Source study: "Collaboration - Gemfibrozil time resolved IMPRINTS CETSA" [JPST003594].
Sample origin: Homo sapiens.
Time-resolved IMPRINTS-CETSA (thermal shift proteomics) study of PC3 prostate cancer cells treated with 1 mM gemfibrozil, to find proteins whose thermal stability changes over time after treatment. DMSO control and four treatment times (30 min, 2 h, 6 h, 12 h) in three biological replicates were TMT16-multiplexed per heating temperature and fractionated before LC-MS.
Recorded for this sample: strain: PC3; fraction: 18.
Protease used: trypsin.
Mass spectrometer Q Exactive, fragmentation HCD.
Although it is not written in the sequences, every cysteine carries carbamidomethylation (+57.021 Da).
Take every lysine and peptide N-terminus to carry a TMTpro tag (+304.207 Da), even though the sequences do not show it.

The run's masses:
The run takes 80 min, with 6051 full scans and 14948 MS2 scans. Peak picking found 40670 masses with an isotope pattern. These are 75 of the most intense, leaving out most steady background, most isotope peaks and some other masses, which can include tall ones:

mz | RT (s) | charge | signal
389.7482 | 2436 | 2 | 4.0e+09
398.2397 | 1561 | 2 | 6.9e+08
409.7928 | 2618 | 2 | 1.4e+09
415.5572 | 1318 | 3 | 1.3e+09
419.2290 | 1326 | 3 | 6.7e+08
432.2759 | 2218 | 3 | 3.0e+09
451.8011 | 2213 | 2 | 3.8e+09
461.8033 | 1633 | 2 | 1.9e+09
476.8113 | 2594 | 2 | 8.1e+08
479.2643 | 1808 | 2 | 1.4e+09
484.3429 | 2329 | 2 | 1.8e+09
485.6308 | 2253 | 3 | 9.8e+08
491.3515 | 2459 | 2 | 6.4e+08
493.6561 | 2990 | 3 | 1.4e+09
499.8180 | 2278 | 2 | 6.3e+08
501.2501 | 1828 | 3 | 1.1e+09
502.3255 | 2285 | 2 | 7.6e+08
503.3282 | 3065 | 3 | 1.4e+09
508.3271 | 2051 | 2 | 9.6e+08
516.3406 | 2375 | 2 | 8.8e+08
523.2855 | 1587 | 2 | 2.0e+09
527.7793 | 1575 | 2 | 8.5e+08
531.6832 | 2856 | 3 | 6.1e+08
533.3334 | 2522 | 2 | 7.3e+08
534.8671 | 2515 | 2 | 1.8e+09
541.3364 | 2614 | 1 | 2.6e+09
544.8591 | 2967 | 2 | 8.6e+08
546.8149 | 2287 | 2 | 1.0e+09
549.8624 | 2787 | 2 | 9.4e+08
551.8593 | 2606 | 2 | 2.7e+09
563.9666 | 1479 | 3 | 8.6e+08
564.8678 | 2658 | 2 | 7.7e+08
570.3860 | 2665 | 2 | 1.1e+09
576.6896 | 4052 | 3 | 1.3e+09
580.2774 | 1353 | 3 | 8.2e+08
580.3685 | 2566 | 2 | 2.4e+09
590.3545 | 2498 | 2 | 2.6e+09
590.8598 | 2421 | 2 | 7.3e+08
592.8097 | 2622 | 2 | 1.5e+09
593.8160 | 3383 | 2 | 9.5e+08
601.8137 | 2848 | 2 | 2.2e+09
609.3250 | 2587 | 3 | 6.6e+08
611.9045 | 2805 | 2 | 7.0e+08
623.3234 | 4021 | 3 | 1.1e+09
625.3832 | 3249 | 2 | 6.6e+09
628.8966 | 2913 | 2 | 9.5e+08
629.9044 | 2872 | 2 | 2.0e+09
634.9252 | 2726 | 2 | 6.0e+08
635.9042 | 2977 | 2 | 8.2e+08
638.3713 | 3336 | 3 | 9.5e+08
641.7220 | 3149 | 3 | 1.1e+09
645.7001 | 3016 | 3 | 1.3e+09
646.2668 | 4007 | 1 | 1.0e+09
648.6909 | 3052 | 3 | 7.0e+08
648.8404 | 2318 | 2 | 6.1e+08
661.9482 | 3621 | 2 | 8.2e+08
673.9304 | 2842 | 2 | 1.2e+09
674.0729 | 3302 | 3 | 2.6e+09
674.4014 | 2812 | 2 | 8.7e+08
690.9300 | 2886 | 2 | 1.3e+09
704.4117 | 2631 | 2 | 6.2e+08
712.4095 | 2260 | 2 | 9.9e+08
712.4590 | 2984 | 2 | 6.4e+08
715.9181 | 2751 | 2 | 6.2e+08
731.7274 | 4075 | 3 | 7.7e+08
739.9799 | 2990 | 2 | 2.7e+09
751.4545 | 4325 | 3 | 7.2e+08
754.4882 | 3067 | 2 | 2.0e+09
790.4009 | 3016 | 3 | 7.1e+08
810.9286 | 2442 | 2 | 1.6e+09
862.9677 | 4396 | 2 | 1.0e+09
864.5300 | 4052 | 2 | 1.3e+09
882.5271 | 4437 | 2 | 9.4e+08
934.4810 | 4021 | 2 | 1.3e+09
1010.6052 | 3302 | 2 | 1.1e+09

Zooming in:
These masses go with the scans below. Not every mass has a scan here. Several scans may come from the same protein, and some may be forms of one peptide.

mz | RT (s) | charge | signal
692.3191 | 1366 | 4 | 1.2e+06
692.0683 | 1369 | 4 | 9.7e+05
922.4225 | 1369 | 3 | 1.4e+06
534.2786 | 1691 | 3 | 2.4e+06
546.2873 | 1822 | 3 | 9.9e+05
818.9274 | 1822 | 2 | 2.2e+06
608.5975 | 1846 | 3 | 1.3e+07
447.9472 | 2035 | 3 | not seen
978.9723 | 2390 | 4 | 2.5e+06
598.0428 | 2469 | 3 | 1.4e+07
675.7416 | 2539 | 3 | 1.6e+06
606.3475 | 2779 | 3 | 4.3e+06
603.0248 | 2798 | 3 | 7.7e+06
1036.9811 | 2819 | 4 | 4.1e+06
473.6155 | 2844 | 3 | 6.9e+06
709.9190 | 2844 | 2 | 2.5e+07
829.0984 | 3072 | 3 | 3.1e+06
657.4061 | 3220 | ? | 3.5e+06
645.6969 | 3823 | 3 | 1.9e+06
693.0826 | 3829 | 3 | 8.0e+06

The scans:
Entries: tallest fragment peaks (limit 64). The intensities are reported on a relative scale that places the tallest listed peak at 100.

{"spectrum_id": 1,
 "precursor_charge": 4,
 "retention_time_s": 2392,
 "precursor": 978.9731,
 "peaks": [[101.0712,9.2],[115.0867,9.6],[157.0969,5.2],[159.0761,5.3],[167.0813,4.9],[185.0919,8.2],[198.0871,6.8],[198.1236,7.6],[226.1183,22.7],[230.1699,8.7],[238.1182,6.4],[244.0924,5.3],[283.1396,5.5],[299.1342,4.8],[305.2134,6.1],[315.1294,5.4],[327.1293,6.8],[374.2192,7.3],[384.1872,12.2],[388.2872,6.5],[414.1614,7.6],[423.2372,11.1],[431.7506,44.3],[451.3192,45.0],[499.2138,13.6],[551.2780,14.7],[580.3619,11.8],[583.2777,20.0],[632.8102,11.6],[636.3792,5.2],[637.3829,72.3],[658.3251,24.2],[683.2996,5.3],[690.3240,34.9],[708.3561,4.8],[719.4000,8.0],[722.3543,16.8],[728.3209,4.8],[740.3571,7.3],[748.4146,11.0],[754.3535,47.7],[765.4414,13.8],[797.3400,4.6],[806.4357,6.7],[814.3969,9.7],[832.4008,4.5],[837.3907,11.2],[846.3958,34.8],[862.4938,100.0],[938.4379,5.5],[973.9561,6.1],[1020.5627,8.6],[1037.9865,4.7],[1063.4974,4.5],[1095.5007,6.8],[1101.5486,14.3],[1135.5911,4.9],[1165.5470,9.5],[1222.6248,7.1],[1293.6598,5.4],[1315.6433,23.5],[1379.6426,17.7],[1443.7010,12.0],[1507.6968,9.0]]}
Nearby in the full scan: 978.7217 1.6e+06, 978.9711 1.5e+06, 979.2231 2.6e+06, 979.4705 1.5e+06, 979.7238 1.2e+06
Candidates, best first:
#1 REESPM(+15.99)DVDQPSPSAQDTQSIASDGTPQGEK selected as M+1, 98%
Labelled peaks: 862.4938 -> y5, 637.3829 -> y3, 754.3535 -> b10²⁺, 451.3192 -> y1, 431.7506 -> y5²⁺, 690.3240 -> b9²⁺, 846.3958 -> b12²⁺, 1315.6433 -> b9-CH4SO, 226.1183 -> QP internal, 583.2777 -> b7²⁺, 1379.6426 -> b9, 1101.5486 -> b7-CH4SO, 765.4414 -> y4, 499.2138 -> PSAQD internal, 384.1872 -> PSAQ internal, 1443.7010 -> b10-CH4SO, 580.3619 -> y2, 632.8102 -> b8²⁺, 837.3907 -> b12-H2O²⁺, 423.2372 -> y5-NH3²⁺, 748.4146 -> y4-NH3, 1165.5470 -> b7, 101.0712 -> Imm-Q, 1507.6968 -> b10, 1020.5627 -> y7, 185.0919 -> SP internal, 719.4000 -> b3, 198.1236 -> QP-CO internal, 374.2192 -> y4-H2O²⁺, 1222.6248 -> y9, 1095.5007 -> b17²⁺, 806.4357 -> b4, 305.2134 -> cleaved tag, 973.9561 -> b15²⁺, 283.1396 -> PQG internal, 938.4379 -> b14²⁺, 1293.6598 -> y10, 315.1294 -> AQD internal, 244.0924 -> DQ internal, 159.0761 -> SA internal, 157.0969 -> SP-CO internal, 167.0813 -> SP-H2O internal, 1135.5911 -> y8, 1037.9865 -> b16²⁺

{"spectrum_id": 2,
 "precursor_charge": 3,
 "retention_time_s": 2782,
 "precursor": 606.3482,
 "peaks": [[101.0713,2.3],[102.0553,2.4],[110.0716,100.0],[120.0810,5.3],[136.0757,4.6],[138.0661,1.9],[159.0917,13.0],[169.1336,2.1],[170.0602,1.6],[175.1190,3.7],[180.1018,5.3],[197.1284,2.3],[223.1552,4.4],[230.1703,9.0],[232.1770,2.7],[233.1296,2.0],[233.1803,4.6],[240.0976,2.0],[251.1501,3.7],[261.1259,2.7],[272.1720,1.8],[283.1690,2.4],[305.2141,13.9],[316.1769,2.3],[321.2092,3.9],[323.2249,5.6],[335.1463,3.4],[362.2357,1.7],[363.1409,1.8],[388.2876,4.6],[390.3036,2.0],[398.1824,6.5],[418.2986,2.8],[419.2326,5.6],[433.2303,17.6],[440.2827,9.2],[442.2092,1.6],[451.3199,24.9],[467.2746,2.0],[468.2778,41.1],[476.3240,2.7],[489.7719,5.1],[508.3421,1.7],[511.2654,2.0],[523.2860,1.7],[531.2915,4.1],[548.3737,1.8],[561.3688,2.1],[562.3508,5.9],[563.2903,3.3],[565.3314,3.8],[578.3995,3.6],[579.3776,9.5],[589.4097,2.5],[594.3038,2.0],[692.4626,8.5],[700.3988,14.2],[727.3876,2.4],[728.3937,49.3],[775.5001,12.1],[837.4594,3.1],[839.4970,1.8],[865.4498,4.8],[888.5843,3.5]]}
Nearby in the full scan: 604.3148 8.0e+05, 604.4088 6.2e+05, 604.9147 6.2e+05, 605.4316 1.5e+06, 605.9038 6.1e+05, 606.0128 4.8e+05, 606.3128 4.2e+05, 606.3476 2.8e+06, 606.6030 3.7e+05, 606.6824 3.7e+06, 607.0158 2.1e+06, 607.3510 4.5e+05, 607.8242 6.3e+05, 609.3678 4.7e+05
Candidates, best first:
#1 YPYHLM(+15.99)LQK, 99%
Labelled peaks: 110.0716 -> Imm-H, 728.3937 -> b3, 468.2778 -> b1, 451.3199 -> y1, 433.2303 -> b4²⁺, 700.3988 -> a3, 305.2141 -> cleaved tag, 775.5001 -> y4-CH4SO, 579.3776 -> y2, 440.2827 -> a1, 692.4626 -> y3, 398.1824 -> PYH internal, 562.3508 -> y2-NH3, 489.7719 -> b5²⁺, 865.4498 -> b4, 136.0757 -> Imm-Y, 223.1552 -> HL-CO internal, 565.3314 -> b2, 251.1501 -> HL internal, 888.5843 -> y5-CH4SO, 563.2903 -> b6²⁺, 837.4594 -> a4, 261.1259 -> PY internal, 101.0713 -> Imm-Q, 561.3688 -> y2-H2O, 233.1296 -> PY-CO internal, 511.2654 -> PYHL internal, 839.4970 -> y4

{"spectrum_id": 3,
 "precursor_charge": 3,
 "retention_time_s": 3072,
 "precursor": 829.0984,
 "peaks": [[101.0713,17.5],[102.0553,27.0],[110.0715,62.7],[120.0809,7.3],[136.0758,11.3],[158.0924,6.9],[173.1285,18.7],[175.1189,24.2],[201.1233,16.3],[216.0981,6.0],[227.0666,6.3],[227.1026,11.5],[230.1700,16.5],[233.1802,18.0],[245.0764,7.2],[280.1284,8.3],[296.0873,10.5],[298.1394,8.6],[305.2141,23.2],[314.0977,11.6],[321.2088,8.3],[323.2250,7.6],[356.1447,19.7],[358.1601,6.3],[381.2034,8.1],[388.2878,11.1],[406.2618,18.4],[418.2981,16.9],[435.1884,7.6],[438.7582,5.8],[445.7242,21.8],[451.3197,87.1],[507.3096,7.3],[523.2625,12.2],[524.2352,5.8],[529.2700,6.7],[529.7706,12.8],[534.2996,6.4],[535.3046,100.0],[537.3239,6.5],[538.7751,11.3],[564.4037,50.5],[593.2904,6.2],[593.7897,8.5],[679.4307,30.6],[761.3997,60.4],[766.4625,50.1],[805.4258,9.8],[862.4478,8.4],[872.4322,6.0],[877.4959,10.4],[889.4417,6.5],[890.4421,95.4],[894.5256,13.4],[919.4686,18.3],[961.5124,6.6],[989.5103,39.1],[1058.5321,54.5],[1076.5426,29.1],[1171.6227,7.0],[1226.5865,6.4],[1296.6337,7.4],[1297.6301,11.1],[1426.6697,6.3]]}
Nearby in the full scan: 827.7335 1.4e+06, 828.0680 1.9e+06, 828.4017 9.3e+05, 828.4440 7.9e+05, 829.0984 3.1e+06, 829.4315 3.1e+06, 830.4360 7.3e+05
Candidates, best first:
#1 TEPEEVSIEDSAQSDLK, 99%
Labelled peaks: 535.3046 -> b2, 890.4421 -> b5, 451.3197 -> y1, 761.3997 -> b4, 1058.5321 -> b7-H2O, 564.4037 -> y2, 766.4625 -> y4, 989.5103 -> b6, 679.4307 -> y3, 1076.5426 -> b7, 102.0553 -> Imm-E, 305.2141 -> cleaved tag, 356.1447 -> EPE internal, 173.1285 -> SI-CO internal, 406.2618 -> b1, 101.0713 -> Imm-Q, 201.1233 -> SI internal, 894.5256 -> y5, 227.1026 -> EP internal, 877.4959 -> y5-NH3, 862.4478 -> a5, 507.3096 -> a2, 245.0764 -> ED internal, 1171.6227 -> b8-H2O, 961.5124 -> a6, 358.1601 -> EEV internal, 227.0666 -> ED-H2O internal, 216.0981 -> QS internal, 872.4322 -> b5-H2O, 438.7582 -> y5-H2O²⁺

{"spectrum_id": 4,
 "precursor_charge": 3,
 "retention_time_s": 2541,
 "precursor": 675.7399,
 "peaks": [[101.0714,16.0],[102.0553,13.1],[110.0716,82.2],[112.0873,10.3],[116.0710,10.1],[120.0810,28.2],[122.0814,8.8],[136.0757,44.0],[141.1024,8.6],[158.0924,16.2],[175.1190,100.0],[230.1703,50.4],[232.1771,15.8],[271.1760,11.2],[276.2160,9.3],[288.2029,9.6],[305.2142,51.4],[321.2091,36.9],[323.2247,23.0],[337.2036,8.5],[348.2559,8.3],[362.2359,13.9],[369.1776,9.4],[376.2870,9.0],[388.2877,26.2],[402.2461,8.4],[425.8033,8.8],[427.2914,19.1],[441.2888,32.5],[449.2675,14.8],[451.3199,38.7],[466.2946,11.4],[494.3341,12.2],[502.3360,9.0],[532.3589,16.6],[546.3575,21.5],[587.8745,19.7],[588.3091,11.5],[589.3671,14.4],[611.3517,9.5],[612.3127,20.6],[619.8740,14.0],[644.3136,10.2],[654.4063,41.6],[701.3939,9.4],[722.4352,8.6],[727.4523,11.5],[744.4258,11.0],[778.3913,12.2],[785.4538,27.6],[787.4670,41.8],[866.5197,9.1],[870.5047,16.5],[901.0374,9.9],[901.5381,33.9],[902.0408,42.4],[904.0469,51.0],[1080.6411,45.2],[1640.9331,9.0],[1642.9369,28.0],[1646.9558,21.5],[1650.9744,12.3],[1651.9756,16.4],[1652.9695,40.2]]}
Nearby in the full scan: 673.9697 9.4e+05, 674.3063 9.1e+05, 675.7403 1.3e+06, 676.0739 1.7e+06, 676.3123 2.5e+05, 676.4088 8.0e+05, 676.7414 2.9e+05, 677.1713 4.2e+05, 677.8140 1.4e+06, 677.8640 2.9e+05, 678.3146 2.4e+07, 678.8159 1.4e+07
Candidates, best first:
#1 GSKPLM(+15.99)PTSTILR, 99%
Labelled peaks: 175.1190 -> y1, 305.2142 -> cleaved tag, 1080.6411 -> y10-CH4SO, 787.4670 -> y7, 654.4063 -> precursor-CH4SO³⁺, 441.2888 -> b3²⁺, 1646.9558 -> y12-NH3, 546.3575 -> b5²⁺, 870.5047 -> y8-CH4SO, 158.0924 -> y1-NH3, 449.2675 -> b2, 589.3671 -> y5, 619.8740 -> b6²⁺, 362.2359 -> b1, 271.1760 -> y2-NH3, 112.0873 -> Imm-R-NH3, 288.2029 -> y2, 502.3360 -> y4

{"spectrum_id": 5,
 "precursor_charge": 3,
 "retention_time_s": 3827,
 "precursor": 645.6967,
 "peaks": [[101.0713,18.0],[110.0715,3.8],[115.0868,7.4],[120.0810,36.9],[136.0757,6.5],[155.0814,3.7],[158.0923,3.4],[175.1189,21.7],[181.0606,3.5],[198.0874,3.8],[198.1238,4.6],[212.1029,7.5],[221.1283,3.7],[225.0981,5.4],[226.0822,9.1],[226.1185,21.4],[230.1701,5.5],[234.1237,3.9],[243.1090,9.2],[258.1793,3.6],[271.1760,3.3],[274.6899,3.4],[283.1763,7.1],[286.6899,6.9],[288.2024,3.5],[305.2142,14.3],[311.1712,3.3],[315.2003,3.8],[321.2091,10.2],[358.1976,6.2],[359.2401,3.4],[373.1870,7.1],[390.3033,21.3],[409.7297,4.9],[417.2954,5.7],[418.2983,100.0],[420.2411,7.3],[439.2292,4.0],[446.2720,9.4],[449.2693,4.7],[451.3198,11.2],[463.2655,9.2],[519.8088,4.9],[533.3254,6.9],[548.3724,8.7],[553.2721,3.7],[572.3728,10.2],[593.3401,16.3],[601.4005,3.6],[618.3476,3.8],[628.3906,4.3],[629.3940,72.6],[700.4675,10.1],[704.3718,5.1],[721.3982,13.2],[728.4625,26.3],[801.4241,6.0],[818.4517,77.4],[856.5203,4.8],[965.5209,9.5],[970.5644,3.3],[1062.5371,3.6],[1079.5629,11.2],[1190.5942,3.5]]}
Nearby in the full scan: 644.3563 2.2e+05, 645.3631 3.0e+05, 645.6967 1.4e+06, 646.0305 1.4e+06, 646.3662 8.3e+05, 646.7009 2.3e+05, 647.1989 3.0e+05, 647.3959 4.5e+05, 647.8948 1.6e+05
Candidates, best first:
#1 LPGGVQNFPQFSALR, 99%
Labelled peaks: 418.2983 -> b1, 818.4517 -> y7, 629.3940 -> b4, 120.0810 -> Imm-F, 728.4625 -> b5, 175.1189 -> y1, 226.1185 -> PQ internal, 390.3033 -> a1, 101.0713 -> Imm-Q, 593.3401 -> y5, 305.2142 -> cleaved tag, 721.3982 -> y6, 1079.5629 -> y9, 572.3728 -> b3, 700.4675 -> a5, 965.5209 -> y8, 446.2720 -> y4, 243.1090 -> QN internal, 212.1029 -> PGG internal, 373.1870 -> FPQ internal, 801.4241 -> y7-NH3, 704.3718 -> y6-NH3, 409.7297 -> y7²⁺, 856.5203 -> b6, 198.1238 -> PQ-CO internal, 439.2292 -> PGGVQ internal, 155.0814 -> PG internal, 553.2721 -> PGGVQN internal, 601.4005 -> a4, 1062.5371 -> y9-NH3, 288.2024 -> y2, 1190.5942 -> y10-NH3, 158.0923 -> y1-NH3, 359.2401 -> y3, 311.1712 -> PGGV internal, 970.5644 -> b7, 271.1760 -> y2-NH3

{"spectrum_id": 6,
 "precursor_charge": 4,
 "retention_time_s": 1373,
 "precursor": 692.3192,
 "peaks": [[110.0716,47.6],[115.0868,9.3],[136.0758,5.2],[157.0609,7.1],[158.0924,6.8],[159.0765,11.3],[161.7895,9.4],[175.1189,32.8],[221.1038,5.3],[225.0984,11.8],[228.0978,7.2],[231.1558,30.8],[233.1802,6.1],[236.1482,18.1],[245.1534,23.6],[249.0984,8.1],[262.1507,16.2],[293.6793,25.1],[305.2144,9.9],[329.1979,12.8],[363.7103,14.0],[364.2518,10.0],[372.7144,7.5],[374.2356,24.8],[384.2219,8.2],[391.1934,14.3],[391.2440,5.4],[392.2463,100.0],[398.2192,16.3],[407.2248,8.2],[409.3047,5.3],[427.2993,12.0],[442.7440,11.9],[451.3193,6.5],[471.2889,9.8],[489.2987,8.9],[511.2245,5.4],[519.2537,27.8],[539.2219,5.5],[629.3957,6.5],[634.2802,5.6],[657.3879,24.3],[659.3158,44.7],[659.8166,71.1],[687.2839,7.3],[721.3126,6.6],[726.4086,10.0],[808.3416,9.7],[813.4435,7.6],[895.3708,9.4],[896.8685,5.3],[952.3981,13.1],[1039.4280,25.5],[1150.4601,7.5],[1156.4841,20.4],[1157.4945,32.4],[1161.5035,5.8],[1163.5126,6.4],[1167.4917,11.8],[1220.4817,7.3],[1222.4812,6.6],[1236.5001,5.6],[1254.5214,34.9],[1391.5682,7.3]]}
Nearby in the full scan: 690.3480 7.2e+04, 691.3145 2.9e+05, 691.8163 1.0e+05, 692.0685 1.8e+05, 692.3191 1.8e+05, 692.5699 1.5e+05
Candidates, best first:
#1 SPPASSAASADQHSQSGSSSDNTER selected as M+1, 99%
Labelled peaks: 392.2463 -> b1, 110.0716 -> Imm-H, 1254.5214 -> y12, 175.1189 -> y1, 519.2537 -> y4, 1039.4280 -> y10, 657.3879 -> b4, 952.3981 -> y9, 1167.4917 -> y11, 225.0984 -> HS internal, 159.0765 -> AS internal, 726.4086 -> b5-H2O, 364.2518 -> a1, 305.2144 -> cleaved tag, 471.2889 -> b2-H2O, 808.3416 -> y7, 895.3708 -> y8, 489.2987 -> b2, 813.4435 -> b6-H2O, 1150.4601 -> y11-NH3, 1391.5682 -> y13, 687.2839 -> y13-H2O²⁺, 158.0924 -> y1-NH3, 721.3126 -> y6, 629.3957 -> a4, 634.2802 -> y5, 1236.5001 -> y12-H2O, 896.8685 -> y17²⁺

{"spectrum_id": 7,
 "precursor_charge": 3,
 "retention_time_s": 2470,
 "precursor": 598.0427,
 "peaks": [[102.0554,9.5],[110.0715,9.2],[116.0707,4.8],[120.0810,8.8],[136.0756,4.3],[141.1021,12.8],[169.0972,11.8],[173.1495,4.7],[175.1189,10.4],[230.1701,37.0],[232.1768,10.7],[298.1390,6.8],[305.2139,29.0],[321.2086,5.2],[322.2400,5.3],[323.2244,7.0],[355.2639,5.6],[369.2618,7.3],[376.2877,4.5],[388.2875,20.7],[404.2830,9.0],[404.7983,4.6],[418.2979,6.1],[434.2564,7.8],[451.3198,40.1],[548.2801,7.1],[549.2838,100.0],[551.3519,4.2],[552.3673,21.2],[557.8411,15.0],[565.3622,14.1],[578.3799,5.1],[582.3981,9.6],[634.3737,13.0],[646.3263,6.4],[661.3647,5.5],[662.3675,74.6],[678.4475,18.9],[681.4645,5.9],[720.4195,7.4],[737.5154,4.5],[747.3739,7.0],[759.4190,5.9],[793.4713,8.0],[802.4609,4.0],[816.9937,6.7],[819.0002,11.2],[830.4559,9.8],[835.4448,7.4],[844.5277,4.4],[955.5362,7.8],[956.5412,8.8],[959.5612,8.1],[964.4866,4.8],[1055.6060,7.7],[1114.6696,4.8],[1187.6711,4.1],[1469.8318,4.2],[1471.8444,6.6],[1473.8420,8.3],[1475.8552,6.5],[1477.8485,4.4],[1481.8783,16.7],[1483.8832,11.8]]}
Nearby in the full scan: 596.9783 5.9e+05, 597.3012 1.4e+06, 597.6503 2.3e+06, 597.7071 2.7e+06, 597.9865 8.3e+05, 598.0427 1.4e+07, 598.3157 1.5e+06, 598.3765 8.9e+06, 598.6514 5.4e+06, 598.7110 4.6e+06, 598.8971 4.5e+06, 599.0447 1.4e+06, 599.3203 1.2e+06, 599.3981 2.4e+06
Candidates, best first:
#1 KVYDLNK, 99%
Labelled peaks: 451.3198 -> y1, 305.2139 -> cleaved tag, 678.4475 -> y3, 557.8411 -> b4²⁺, 565.3622 -> y2, 956.5412 -> y5, 793.4713 -> y4, 1055.6060 -> y6, 369.2618 -> b1²⁺, 1114.6696 -> b4, 737.5154 -> b1, 136.0756 -> Imm-Y

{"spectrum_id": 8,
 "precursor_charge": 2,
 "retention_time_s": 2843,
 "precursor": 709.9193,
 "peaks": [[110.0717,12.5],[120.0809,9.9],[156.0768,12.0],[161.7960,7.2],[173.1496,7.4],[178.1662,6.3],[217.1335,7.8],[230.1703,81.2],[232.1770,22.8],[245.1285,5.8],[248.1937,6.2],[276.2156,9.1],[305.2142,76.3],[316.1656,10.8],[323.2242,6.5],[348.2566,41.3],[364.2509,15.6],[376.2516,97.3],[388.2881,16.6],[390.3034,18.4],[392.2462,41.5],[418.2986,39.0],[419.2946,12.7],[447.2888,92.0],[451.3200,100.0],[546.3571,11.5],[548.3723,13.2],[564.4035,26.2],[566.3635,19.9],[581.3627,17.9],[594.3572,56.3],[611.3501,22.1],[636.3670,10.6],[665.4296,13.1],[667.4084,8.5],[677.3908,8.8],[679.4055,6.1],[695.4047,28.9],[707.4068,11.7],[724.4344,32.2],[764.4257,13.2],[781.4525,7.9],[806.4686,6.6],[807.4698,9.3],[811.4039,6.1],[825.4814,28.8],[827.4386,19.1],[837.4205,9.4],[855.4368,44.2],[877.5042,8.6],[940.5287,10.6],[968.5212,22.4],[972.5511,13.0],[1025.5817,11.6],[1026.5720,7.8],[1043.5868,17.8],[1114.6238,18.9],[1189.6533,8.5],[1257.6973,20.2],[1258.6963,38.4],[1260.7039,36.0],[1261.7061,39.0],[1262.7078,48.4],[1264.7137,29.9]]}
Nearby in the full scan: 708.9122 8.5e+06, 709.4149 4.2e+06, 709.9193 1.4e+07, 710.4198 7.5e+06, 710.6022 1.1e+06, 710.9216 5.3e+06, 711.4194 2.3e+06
Candidates, best first:
#1 AAFTCIK, 99%
Labelled peaks: 451.3200 -> y1, 376.2516 -> b1, 447.2888 -> b2, 305.2142 -> cleaved tag, 594.3572 -> b3, 855.4368 -> b5, 348.2566 -> a1, 724.4344 -> y3, 695.4047 -> b4, 825.4814 -> y4, 564.4035 -> y2, 968.5212 -> b6, 566.3635 -> a3, 827.4386 -> a5, 1043.5868 -> y6, 972.5511 -> y5, 419.2946 -> a2, 707.4068 -> y3-NH3, 1025.5817 -> y6-H2O, 940.5287 -> a6, 120.0809 -> Imm-F, 837.4205 -> b5-H2O, 807.4698 -> y4-H2O, 677.3908 -> b4-H2O, 667.4084 -> a4

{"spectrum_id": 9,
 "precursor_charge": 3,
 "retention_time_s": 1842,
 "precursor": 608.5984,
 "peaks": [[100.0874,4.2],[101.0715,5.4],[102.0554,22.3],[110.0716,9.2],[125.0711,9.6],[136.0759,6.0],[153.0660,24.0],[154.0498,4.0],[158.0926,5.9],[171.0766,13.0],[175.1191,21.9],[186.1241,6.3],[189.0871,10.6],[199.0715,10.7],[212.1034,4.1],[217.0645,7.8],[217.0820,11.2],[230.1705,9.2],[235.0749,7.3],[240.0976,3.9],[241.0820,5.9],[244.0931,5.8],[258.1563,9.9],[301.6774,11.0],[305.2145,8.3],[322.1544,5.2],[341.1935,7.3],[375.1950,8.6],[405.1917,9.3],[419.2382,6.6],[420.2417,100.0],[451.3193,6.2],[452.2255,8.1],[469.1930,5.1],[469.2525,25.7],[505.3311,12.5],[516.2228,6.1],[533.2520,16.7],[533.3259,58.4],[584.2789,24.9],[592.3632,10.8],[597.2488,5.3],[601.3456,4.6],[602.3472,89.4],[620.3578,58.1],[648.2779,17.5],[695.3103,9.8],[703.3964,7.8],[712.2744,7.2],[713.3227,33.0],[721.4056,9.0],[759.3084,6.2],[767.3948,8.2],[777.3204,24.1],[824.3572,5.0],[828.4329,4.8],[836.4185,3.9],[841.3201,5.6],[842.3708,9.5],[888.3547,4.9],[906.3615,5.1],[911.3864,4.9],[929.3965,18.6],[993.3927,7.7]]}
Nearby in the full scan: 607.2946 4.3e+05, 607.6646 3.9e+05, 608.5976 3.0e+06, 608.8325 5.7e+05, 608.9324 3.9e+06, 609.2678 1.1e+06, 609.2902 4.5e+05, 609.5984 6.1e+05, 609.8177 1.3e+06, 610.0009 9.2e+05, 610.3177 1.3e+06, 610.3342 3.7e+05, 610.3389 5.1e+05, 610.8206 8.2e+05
Candidates, best first:
#1 DLSM(+15.99)SEEDQMM(+31.99)R, 45%
#2 DLSM(+15.99)SEEDQM(+31.99)MR, 45%
Labelled peaks under the best match: 420.2417 -> b1, 602.3472 -> b3-H2O, 533.3259 -> b2, 620.3578 -> b3, 102.0554 -> Imm-E, 175.1191 -> y1, 505.3311 -> a2, 217.0820 -> SE internal, 592.3632 -> a3, 199.0715 -> SE-H2O internal, 189.0871 -> SE-CO internal, 305.2145 -> cleaved tag, 767.3948 -> b4, 217.0645 -> SM(+15.99)-H2O internal, 703.3964 -> b4-CH4SO, 235.0749 -> SM(+15.99) internal, 712.2744 -> y5, 158.0926 -> y1-NH3, 244.0931 -> DQ internal, 841.3201 -> y6, 101.0715 -> Imm-Q, 597.2488 -> y4, 469.1930 -> y3, 836.4185 -> b5-H2O

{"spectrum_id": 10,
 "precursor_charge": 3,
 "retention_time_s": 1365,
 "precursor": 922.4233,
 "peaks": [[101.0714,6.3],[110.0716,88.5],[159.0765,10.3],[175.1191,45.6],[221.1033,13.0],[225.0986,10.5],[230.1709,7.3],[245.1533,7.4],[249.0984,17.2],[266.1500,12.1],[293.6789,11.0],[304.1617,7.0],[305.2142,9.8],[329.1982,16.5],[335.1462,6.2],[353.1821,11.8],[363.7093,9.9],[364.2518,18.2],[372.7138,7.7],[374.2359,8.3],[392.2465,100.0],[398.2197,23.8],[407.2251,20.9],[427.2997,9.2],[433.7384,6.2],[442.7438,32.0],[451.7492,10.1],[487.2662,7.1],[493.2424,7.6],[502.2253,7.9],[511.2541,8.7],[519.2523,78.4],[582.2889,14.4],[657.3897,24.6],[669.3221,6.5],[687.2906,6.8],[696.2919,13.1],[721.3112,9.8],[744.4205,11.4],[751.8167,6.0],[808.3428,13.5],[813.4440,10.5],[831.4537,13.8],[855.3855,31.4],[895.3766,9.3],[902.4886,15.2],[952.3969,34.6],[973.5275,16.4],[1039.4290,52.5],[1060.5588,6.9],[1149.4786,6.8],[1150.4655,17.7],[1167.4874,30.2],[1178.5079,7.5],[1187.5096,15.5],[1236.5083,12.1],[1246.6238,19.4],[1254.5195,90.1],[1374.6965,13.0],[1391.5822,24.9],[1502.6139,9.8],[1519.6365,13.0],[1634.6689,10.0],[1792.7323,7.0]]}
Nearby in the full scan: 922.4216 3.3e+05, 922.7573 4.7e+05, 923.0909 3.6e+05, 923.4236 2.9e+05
Candidates, best first:
#1 SPPASSAASADQHSQSGSSSDNTER, 99%
Labelled peaks: 392.2465 -> b1, 1254.5195 -> y12, 110.0716 -> Imm-H, 519.2523 -> y4, 1039.4290 -> y10, 175.1191 -> y1, 952.3969 -> y9, 1167.4874 -> y11, 1391.5822 -> y13, 657.3897 -> b4, 1246.6238 -> b11, 364.2518 -> a1, 1150.4655 -> y11-NH3, 973.5275 -> b8, 1187.5096 -> y24²⁺, 902.4886 -> b7, 831.4537 -> b6, 808.3428 -> y7, 696.2919 -> y13²⁺, 1519.6365 -> y14, 1236.5083 -> y12-H2O, 266.1500 -> PPA internal, 353.1821 -> PPAS internal, 744.4205 -> b5, 813.4440 -> b6-H2O, 225.0986 -> HS internal, 159.0765 -> AS internal, 1634.6689 -> y15, 721.3112 -> y6, 1502.6139 -> y14-NH3, 305.2142 -> cleaved tag, 895.3766 -> y8, 511.2541 -> PPASSA internal, 502.2253 -> y4-NH3, 1178.5079 -> y24-H2O²⁺, 1792.7323 -> y17, 304.1617 -> y2, 1060.5588 -> b9, 687.2906 -> y13-H2O²⁺, 1149.4786 -> y11-H2O, 101.0714 -> Imm-Q

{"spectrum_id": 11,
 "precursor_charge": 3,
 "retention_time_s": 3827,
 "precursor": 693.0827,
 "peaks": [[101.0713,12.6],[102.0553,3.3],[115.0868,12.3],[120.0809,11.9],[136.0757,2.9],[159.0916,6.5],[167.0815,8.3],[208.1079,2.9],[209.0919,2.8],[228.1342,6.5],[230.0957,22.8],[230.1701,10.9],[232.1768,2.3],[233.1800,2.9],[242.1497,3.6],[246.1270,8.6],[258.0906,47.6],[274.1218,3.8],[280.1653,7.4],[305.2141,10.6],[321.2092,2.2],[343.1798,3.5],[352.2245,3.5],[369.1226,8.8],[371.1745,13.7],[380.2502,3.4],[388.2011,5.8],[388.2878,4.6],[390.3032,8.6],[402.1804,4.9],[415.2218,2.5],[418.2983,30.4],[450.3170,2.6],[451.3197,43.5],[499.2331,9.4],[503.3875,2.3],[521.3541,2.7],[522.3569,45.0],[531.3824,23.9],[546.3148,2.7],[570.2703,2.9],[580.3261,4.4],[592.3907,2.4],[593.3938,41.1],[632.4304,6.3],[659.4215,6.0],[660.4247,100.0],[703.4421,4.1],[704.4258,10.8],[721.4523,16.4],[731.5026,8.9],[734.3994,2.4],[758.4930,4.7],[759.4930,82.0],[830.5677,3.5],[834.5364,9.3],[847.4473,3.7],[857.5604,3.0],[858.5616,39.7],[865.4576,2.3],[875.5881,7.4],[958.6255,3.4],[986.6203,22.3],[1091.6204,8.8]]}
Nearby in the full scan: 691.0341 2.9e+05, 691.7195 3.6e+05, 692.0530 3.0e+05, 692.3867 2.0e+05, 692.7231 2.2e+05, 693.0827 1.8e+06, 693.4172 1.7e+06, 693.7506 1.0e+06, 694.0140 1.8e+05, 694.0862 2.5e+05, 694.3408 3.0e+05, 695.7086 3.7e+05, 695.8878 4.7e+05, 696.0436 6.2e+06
Candidates, best first:
#1 LLEVVQPCLQAAK, 99%
Labelled peaks: 660.4247 -> b3, 759.4930 -> b4, 258.0906 -> PC internal, 522.3569 -> y2, 451.3197 -> y1, 593.3938 -> y3, 858.5616 -> b5, 418.2983 -> b1, 531.3824 -> b2, 230.0957 -> PC-CO internal, 986.6203 -> b6, 721.4523 -> y4, 371.1745 -> PCL internal, 101.0713 -> Imm-Q, 704.4258 -> y4-NH3, 305.2141 -> cleaved tag, 499.2331 -> QPCL internal, 834.5364 -> y5, 731.5026 -> a4, 1091.6204 -> y7, 246.1270 -> CL-CO internal, 390.3032 -> a1, 228.1342 -> VQ internal, 632.4304 -> a3, 402.1804 -> CLQ internal, 703.4421 -> y4-H2O, 274.1218 -> CL internal, 242.1497 -> LQ internal, 830.5677 -> a5, 958.6255 -> a6, 102.0553 -> Imm-E, 570.2703 -> PCLQA internal, 546.3148 -> y7²⁺, 503.3875 -> a2

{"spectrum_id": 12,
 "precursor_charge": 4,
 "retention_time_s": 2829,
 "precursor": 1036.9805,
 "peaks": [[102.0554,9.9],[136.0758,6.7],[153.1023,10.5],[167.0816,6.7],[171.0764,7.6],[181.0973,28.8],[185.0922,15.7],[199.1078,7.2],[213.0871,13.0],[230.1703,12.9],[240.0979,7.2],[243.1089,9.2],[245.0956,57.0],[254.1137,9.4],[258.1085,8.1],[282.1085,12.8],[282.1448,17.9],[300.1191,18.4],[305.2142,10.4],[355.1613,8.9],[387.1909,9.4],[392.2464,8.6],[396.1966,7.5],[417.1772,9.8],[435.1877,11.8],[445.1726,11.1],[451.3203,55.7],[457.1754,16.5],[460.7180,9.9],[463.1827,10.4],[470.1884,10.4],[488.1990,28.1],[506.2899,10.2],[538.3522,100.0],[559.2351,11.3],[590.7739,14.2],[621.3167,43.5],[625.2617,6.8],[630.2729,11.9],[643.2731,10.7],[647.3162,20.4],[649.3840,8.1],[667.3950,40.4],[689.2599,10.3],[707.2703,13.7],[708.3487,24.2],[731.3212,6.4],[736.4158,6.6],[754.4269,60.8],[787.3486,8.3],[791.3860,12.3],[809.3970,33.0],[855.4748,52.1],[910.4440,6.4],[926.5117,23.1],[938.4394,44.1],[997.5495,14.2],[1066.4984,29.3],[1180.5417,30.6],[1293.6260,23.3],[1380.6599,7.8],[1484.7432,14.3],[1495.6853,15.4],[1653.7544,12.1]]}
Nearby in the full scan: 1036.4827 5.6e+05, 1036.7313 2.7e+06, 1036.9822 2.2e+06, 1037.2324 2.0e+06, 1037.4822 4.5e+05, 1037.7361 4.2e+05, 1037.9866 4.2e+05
Candidates, best first:
#1 SNDSTEQNLSDGTPM(+15.99)PDSYPTTPSSTDAATSESK selected as M+2, 95%
Labelled peaks: 538.3522 -> y2, 754.4269 -> y4, 245.0956 -> PM(+15.99) internal, 451.3203 -> y1, 855.4748 -> y5, 938.4394 -> b6, 621.3167 -> b3, 667.3950 -> y3, 809.3970 -> b5, 1180.5417 -> b8, 1066.4984 -> b7, 181.0973 -> TP-H2O internal, 488.1990 -> PSSTD internal, 708.3487 -> b4, 1293.6260 -> b9, 926.5117 -> y6, 300.1191 -> PDS internal, 457.1754 -> PM(+15.99)PD internal, 185.0922 -> PS internal, 1495.6853 -> b11, 1484.7432 -> y12, 997.5495 -> y7, 707.2703 -> PM(+15.99)PDSY internal, 213.0871 -> PD internal, 282.1085 -> PDS-H2O internal, 791.3860 -> b5-H2O, 1653.7544 -> b13, 559.2351 -> PSSTDA internal, 305.2142 -> cleaved tag, 463.1827 -> PDSY internal, 506.2899 -> b2, 102.0554 -> Imm-E, 387.1909 -> TTPS internal, 243.1089 -> QN internal, 392.2464 -> b1, 258.1085 -> EQ internal, 649.3840 -> y3-H2O, 1380.6599 -> b10, 240.0979 -> EQ-H2O internal, 199.1078 -> TP internal, 136.0758 -> Imm-Y, 167.0816 -> PS-H2O internal, 736.4158 -> y4-H2O, 910.4440 -> a6

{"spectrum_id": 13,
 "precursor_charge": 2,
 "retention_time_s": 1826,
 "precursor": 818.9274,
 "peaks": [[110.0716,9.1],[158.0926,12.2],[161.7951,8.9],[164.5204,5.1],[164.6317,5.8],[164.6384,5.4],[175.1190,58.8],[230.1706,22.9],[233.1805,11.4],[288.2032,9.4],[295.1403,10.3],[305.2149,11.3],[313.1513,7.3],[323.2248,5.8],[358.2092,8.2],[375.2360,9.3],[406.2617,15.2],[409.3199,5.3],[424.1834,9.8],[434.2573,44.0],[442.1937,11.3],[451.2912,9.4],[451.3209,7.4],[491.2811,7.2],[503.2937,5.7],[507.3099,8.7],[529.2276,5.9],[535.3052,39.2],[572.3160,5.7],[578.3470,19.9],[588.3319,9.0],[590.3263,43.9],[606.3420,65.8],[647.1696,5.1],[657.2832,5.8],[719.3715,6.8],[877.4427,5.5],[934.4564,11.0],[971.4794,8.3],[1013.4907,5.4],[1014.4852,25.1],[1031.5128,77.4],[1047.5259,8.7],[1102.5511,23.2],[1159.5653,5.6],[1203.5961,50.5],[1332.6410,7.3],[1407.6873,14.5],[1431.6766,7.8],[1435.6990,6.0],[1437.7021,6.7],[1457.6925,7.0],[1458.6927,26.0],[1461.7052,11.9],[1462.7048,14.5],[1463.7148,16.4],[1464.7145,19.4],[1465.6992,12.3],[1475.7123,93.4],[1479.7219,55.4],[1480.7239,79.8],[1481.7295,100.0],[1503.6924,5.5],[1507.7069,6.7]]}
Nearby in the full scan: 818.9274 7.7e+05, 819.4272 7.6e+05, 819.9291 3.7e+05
Candidates, best first:
#1 ETAPGGTESQSLR, 99%
Labelled peaks: 1031.5128 -> y10, 606.3420 -> b3, 175.1190 -> y1, 1203.5961 -> y12, 434.2573 -> b1, 590.3263 -> y5, 535.3052 -> b2, 1014.4852 -> y10-NH3, 1102.5511 -> y11, 578.3470 -> a3, 406.2617 -> a1, 158.0926 -> y1-NH3, 305.2149 -> cleaved tag, 442.1937 -> PGGTE internal, 934.4564 -> y9, 288.2032 -> y2, 375.2360 -> y3, 588.3319 -> b3-H2O, 507.3099 -> a2, 1047.5259 -> b8, 358.2092 -> y3-NH3, 313.1513 -> PGGT internal, 719.3715 -> y6, 529.2276 -> PGGTES internal, 572.3160 -> y5-H2O, 503.2937 -> y4, 877.4427 -> y8

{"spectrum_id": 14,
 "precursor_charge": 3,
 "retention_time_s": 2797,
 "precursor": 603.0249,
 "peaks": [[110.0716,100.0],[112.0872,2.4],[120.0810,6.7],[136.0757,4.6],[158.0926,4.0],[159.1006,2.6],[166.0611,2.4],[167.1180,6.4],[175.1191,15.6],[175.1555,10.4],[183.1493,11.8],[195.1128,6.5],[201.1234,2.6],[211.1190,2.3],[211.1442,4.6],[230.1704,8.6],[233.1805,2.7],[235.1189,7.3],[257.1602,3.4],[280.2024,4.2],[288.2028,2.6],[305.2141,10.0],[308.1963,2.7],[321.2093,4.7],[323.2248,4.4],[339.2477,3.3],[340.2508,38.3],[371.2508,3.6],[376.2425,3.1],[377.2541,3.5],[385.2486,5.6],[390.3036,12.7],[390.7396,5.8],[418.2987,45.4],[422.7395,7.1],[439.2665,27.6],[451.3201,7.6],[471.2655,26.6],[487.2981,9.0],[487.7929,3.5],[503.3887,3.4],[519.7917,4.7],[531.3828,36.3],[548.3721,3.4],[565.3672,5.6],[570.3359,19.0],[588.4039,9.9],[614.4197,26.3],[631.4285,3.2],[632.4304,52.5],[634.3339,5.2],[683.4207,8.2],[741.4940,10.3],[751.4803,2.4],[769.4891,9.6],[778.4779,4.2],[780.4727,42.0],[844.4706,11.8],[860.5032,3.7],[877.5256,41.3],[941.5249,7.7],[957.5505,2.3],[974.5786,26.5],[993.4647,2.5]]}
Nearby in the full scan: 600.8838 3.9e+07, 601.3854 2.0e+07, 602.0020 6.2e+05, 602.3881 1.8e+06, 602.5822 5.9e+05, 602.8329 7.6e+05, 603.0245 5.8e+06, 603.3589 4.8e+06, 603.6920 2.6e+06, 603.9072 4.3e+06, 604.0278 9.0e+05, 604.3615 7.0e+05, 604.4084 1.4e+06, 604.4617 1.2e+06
Candidates, best first:
#1 LLTHPPPIM(+15.99)GGVVR, 99%
Labelled peaks: 110.0716 -> Imm-H, 632.4304 -> b3, 418.2987 -> b1, 780.4727 -> y8-CH4SO, 877.5256 -> y9-CH4SO, 531.3828 -> b2, 439.2665 -> y9-CH4SO²⁺, 471.2655 -> y9²⁺, 974.5786 -> y10-CH4SO, 614.4197 -> b3-H2O, 570.3359 -> y6-CH4SO, 175.1191 -> y1, 390.3036 -> a1, 183.1493 -> PI-CO internal, 844.4706 -> y8, 741.4940 -> a4, 305.2141 -> cleaved tag, 769.4891 -> b4, 487.2981 -> y5, 683.4207 -> y7-CH4SO, 941.5249 -> y9, 235.1189 -> HP internal, 422.7395 -> y8²⁺, 195.1128 -> PP internal, 167.1180 -> PP-CO internal, 390.7396 -> y8-CH4SO²⁺, 385.2486 -> b4²⁺, 634.3339 -> y6, 519.7917 -> y10²⁺, 211.1442 -> PI internal, 158.0926 -> y1-NH3, 487.7929 -> y10-CH4SO²⁺, 503.3887 -> a2, 257.1602 -> y2-NH3, 376.2425 -> b4-H2O²⁺, 308.1963 -> PPI internal, 751.4803 -> b4-H2O, 112.0872 -> Imm-R-NH3

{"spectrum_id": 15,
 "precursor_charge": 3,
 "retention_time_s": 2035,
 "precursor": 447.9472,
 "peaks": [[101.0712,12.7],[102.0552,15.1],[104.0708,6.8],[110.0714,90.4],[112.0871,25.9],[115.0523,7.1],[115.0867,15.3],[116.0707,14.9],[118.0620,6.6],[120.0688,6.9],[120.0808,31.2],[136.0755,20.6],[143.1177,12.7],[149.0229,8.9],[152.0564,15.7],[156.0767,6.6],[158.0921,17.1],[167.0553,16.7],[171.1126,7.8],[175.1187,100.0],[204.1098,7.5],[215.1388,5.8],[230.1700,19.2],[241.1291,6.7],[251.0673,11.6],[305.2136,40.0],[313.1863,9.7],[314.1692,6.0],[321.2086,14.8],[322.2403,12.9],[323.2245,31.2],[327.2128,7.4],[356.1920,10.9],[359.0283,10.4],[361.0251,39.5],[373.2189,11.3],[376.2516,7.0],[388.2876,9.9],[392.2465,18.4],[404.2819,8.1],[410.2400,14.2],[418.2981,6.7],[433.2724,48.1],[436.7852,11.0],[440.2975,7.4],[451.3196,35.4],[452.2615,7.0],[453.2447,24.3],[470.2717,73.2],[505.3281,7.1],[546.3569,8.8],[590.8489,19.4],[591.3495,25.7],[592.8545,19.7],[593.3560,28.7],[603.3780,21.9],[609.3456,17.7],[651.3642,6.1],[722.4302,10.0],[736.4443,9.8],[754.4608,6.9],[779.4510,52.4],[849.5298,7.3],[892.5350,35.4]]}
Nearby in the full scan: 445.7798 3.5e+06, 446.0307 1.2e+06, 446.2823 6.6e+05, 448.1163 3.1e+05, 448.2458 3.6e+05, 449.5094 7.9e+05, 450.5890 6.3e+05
Candidates, best first:
#1 QLGIRPPTR, 99%
Labelled peaks: 175.1187 -> y1, 470.2717 -> y4, 779.4510 -> y7-NH3, 433.2724 -> b1, 305.2136 -> cleaved tag, 892.5350 -> y8-NH3, 112.0871 -> Imm-R-NH3, 453.2447 -> y4-NH3, 603.3780 -> b3, 609.3456 -> y5-NH3, 158.0921 -> y1-NH3, 101.0712 -> Imm-Q, 373.2189 -> y3, 436.7852 -> b5²⁺, 356.1920 -> y3-NH3, 722.4302 -> y6-NH3, 546.3569 -> b2, 327.2128 -> GIR internal, 440.2975 -> LGIR internal, 452.2615 -> y4-H2O

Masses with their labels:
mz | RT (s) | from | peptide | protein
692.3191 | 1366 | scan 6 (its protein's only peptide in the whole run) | SPPASSAASADQHSQSGSSSDNTER selected as M+1 | YAF2 (rests on one peptide)
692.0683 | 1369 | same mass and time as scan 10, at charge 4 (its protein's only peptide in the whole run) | SPPASSAASADQHSQSGSSSDNTER | YAF2 (rests on one peptide)
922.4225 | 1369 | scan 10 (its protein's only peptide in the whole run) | SPPASSAASADQHSQSGSSSDNTER | YAF2 (rests on one peptide)
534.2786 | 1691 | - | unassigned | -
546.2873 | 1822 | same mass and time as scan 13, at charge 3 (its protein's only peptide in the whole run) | ETAPGGTESQSLR | ARHGAP18 (rests on one peptide)
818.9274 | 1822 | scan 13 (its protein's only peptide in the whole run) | ETAPGGTESQSLR | ARHGAP18 (rests on one peptide)
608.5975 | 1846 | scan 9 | DLSM(+15.99)SEEDQMM(+31.99)R (site uncertain) | HUWE1
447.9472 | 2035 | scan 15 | QLGIRPPTR | HUWE1
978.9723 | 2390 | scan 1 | REESPM(+15.99)DVDQPSPSAQDTQSIASDGTPQGEK selected as M+1 | HUWE1
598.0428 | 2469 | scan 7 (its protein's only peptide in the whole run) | KVYDLNK | C11orf54 (rests on one peptide)
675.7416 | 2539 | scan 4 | GSKPLM(+15.99)PTSTILR | HUWE1
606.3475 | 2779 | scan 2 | YPYHLM(+15.99)LQK | HUWE1
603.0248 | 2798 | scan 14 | LLTHPPPIM(+15.99)GGVVR | HUWE1
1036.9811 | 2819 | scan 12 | SNDSTEQNLSDGTPM(+15.99)PDSYPTTPSSTDAATSESK selected as M+2 | HUWE1
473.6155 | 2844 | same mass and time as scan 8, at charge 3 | AAFTCIK | HUWE1
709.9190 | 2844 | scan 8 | AAFTCIK | HUWE1
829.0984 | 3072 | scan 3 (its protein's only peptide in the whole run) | TEPEEVSIEDSAQSDLK | IFI16 (rests on one peptide)
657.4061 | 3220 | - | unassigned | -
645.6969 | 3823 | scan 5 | LPGGVQNFPQFSALR | HUWE1
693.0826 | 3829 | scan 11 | LLEVVQPCLQAAK | HUWE1

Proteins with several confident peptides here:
- Scans 1, 2, 4, 5, 8, 9, 11, 12, 14 and 15: 10 peptides of E3 ubiquitin-protein ligase HUWE1 (HUWE1, Q7Z6Z7). These scans cover residues 1148-1156, 1226-1240, 1248-1254, 1352-1377, 1560-1572, 2061-2073, 2726-2759, 2988-2996 and 3805-3835 of its 4374 residues.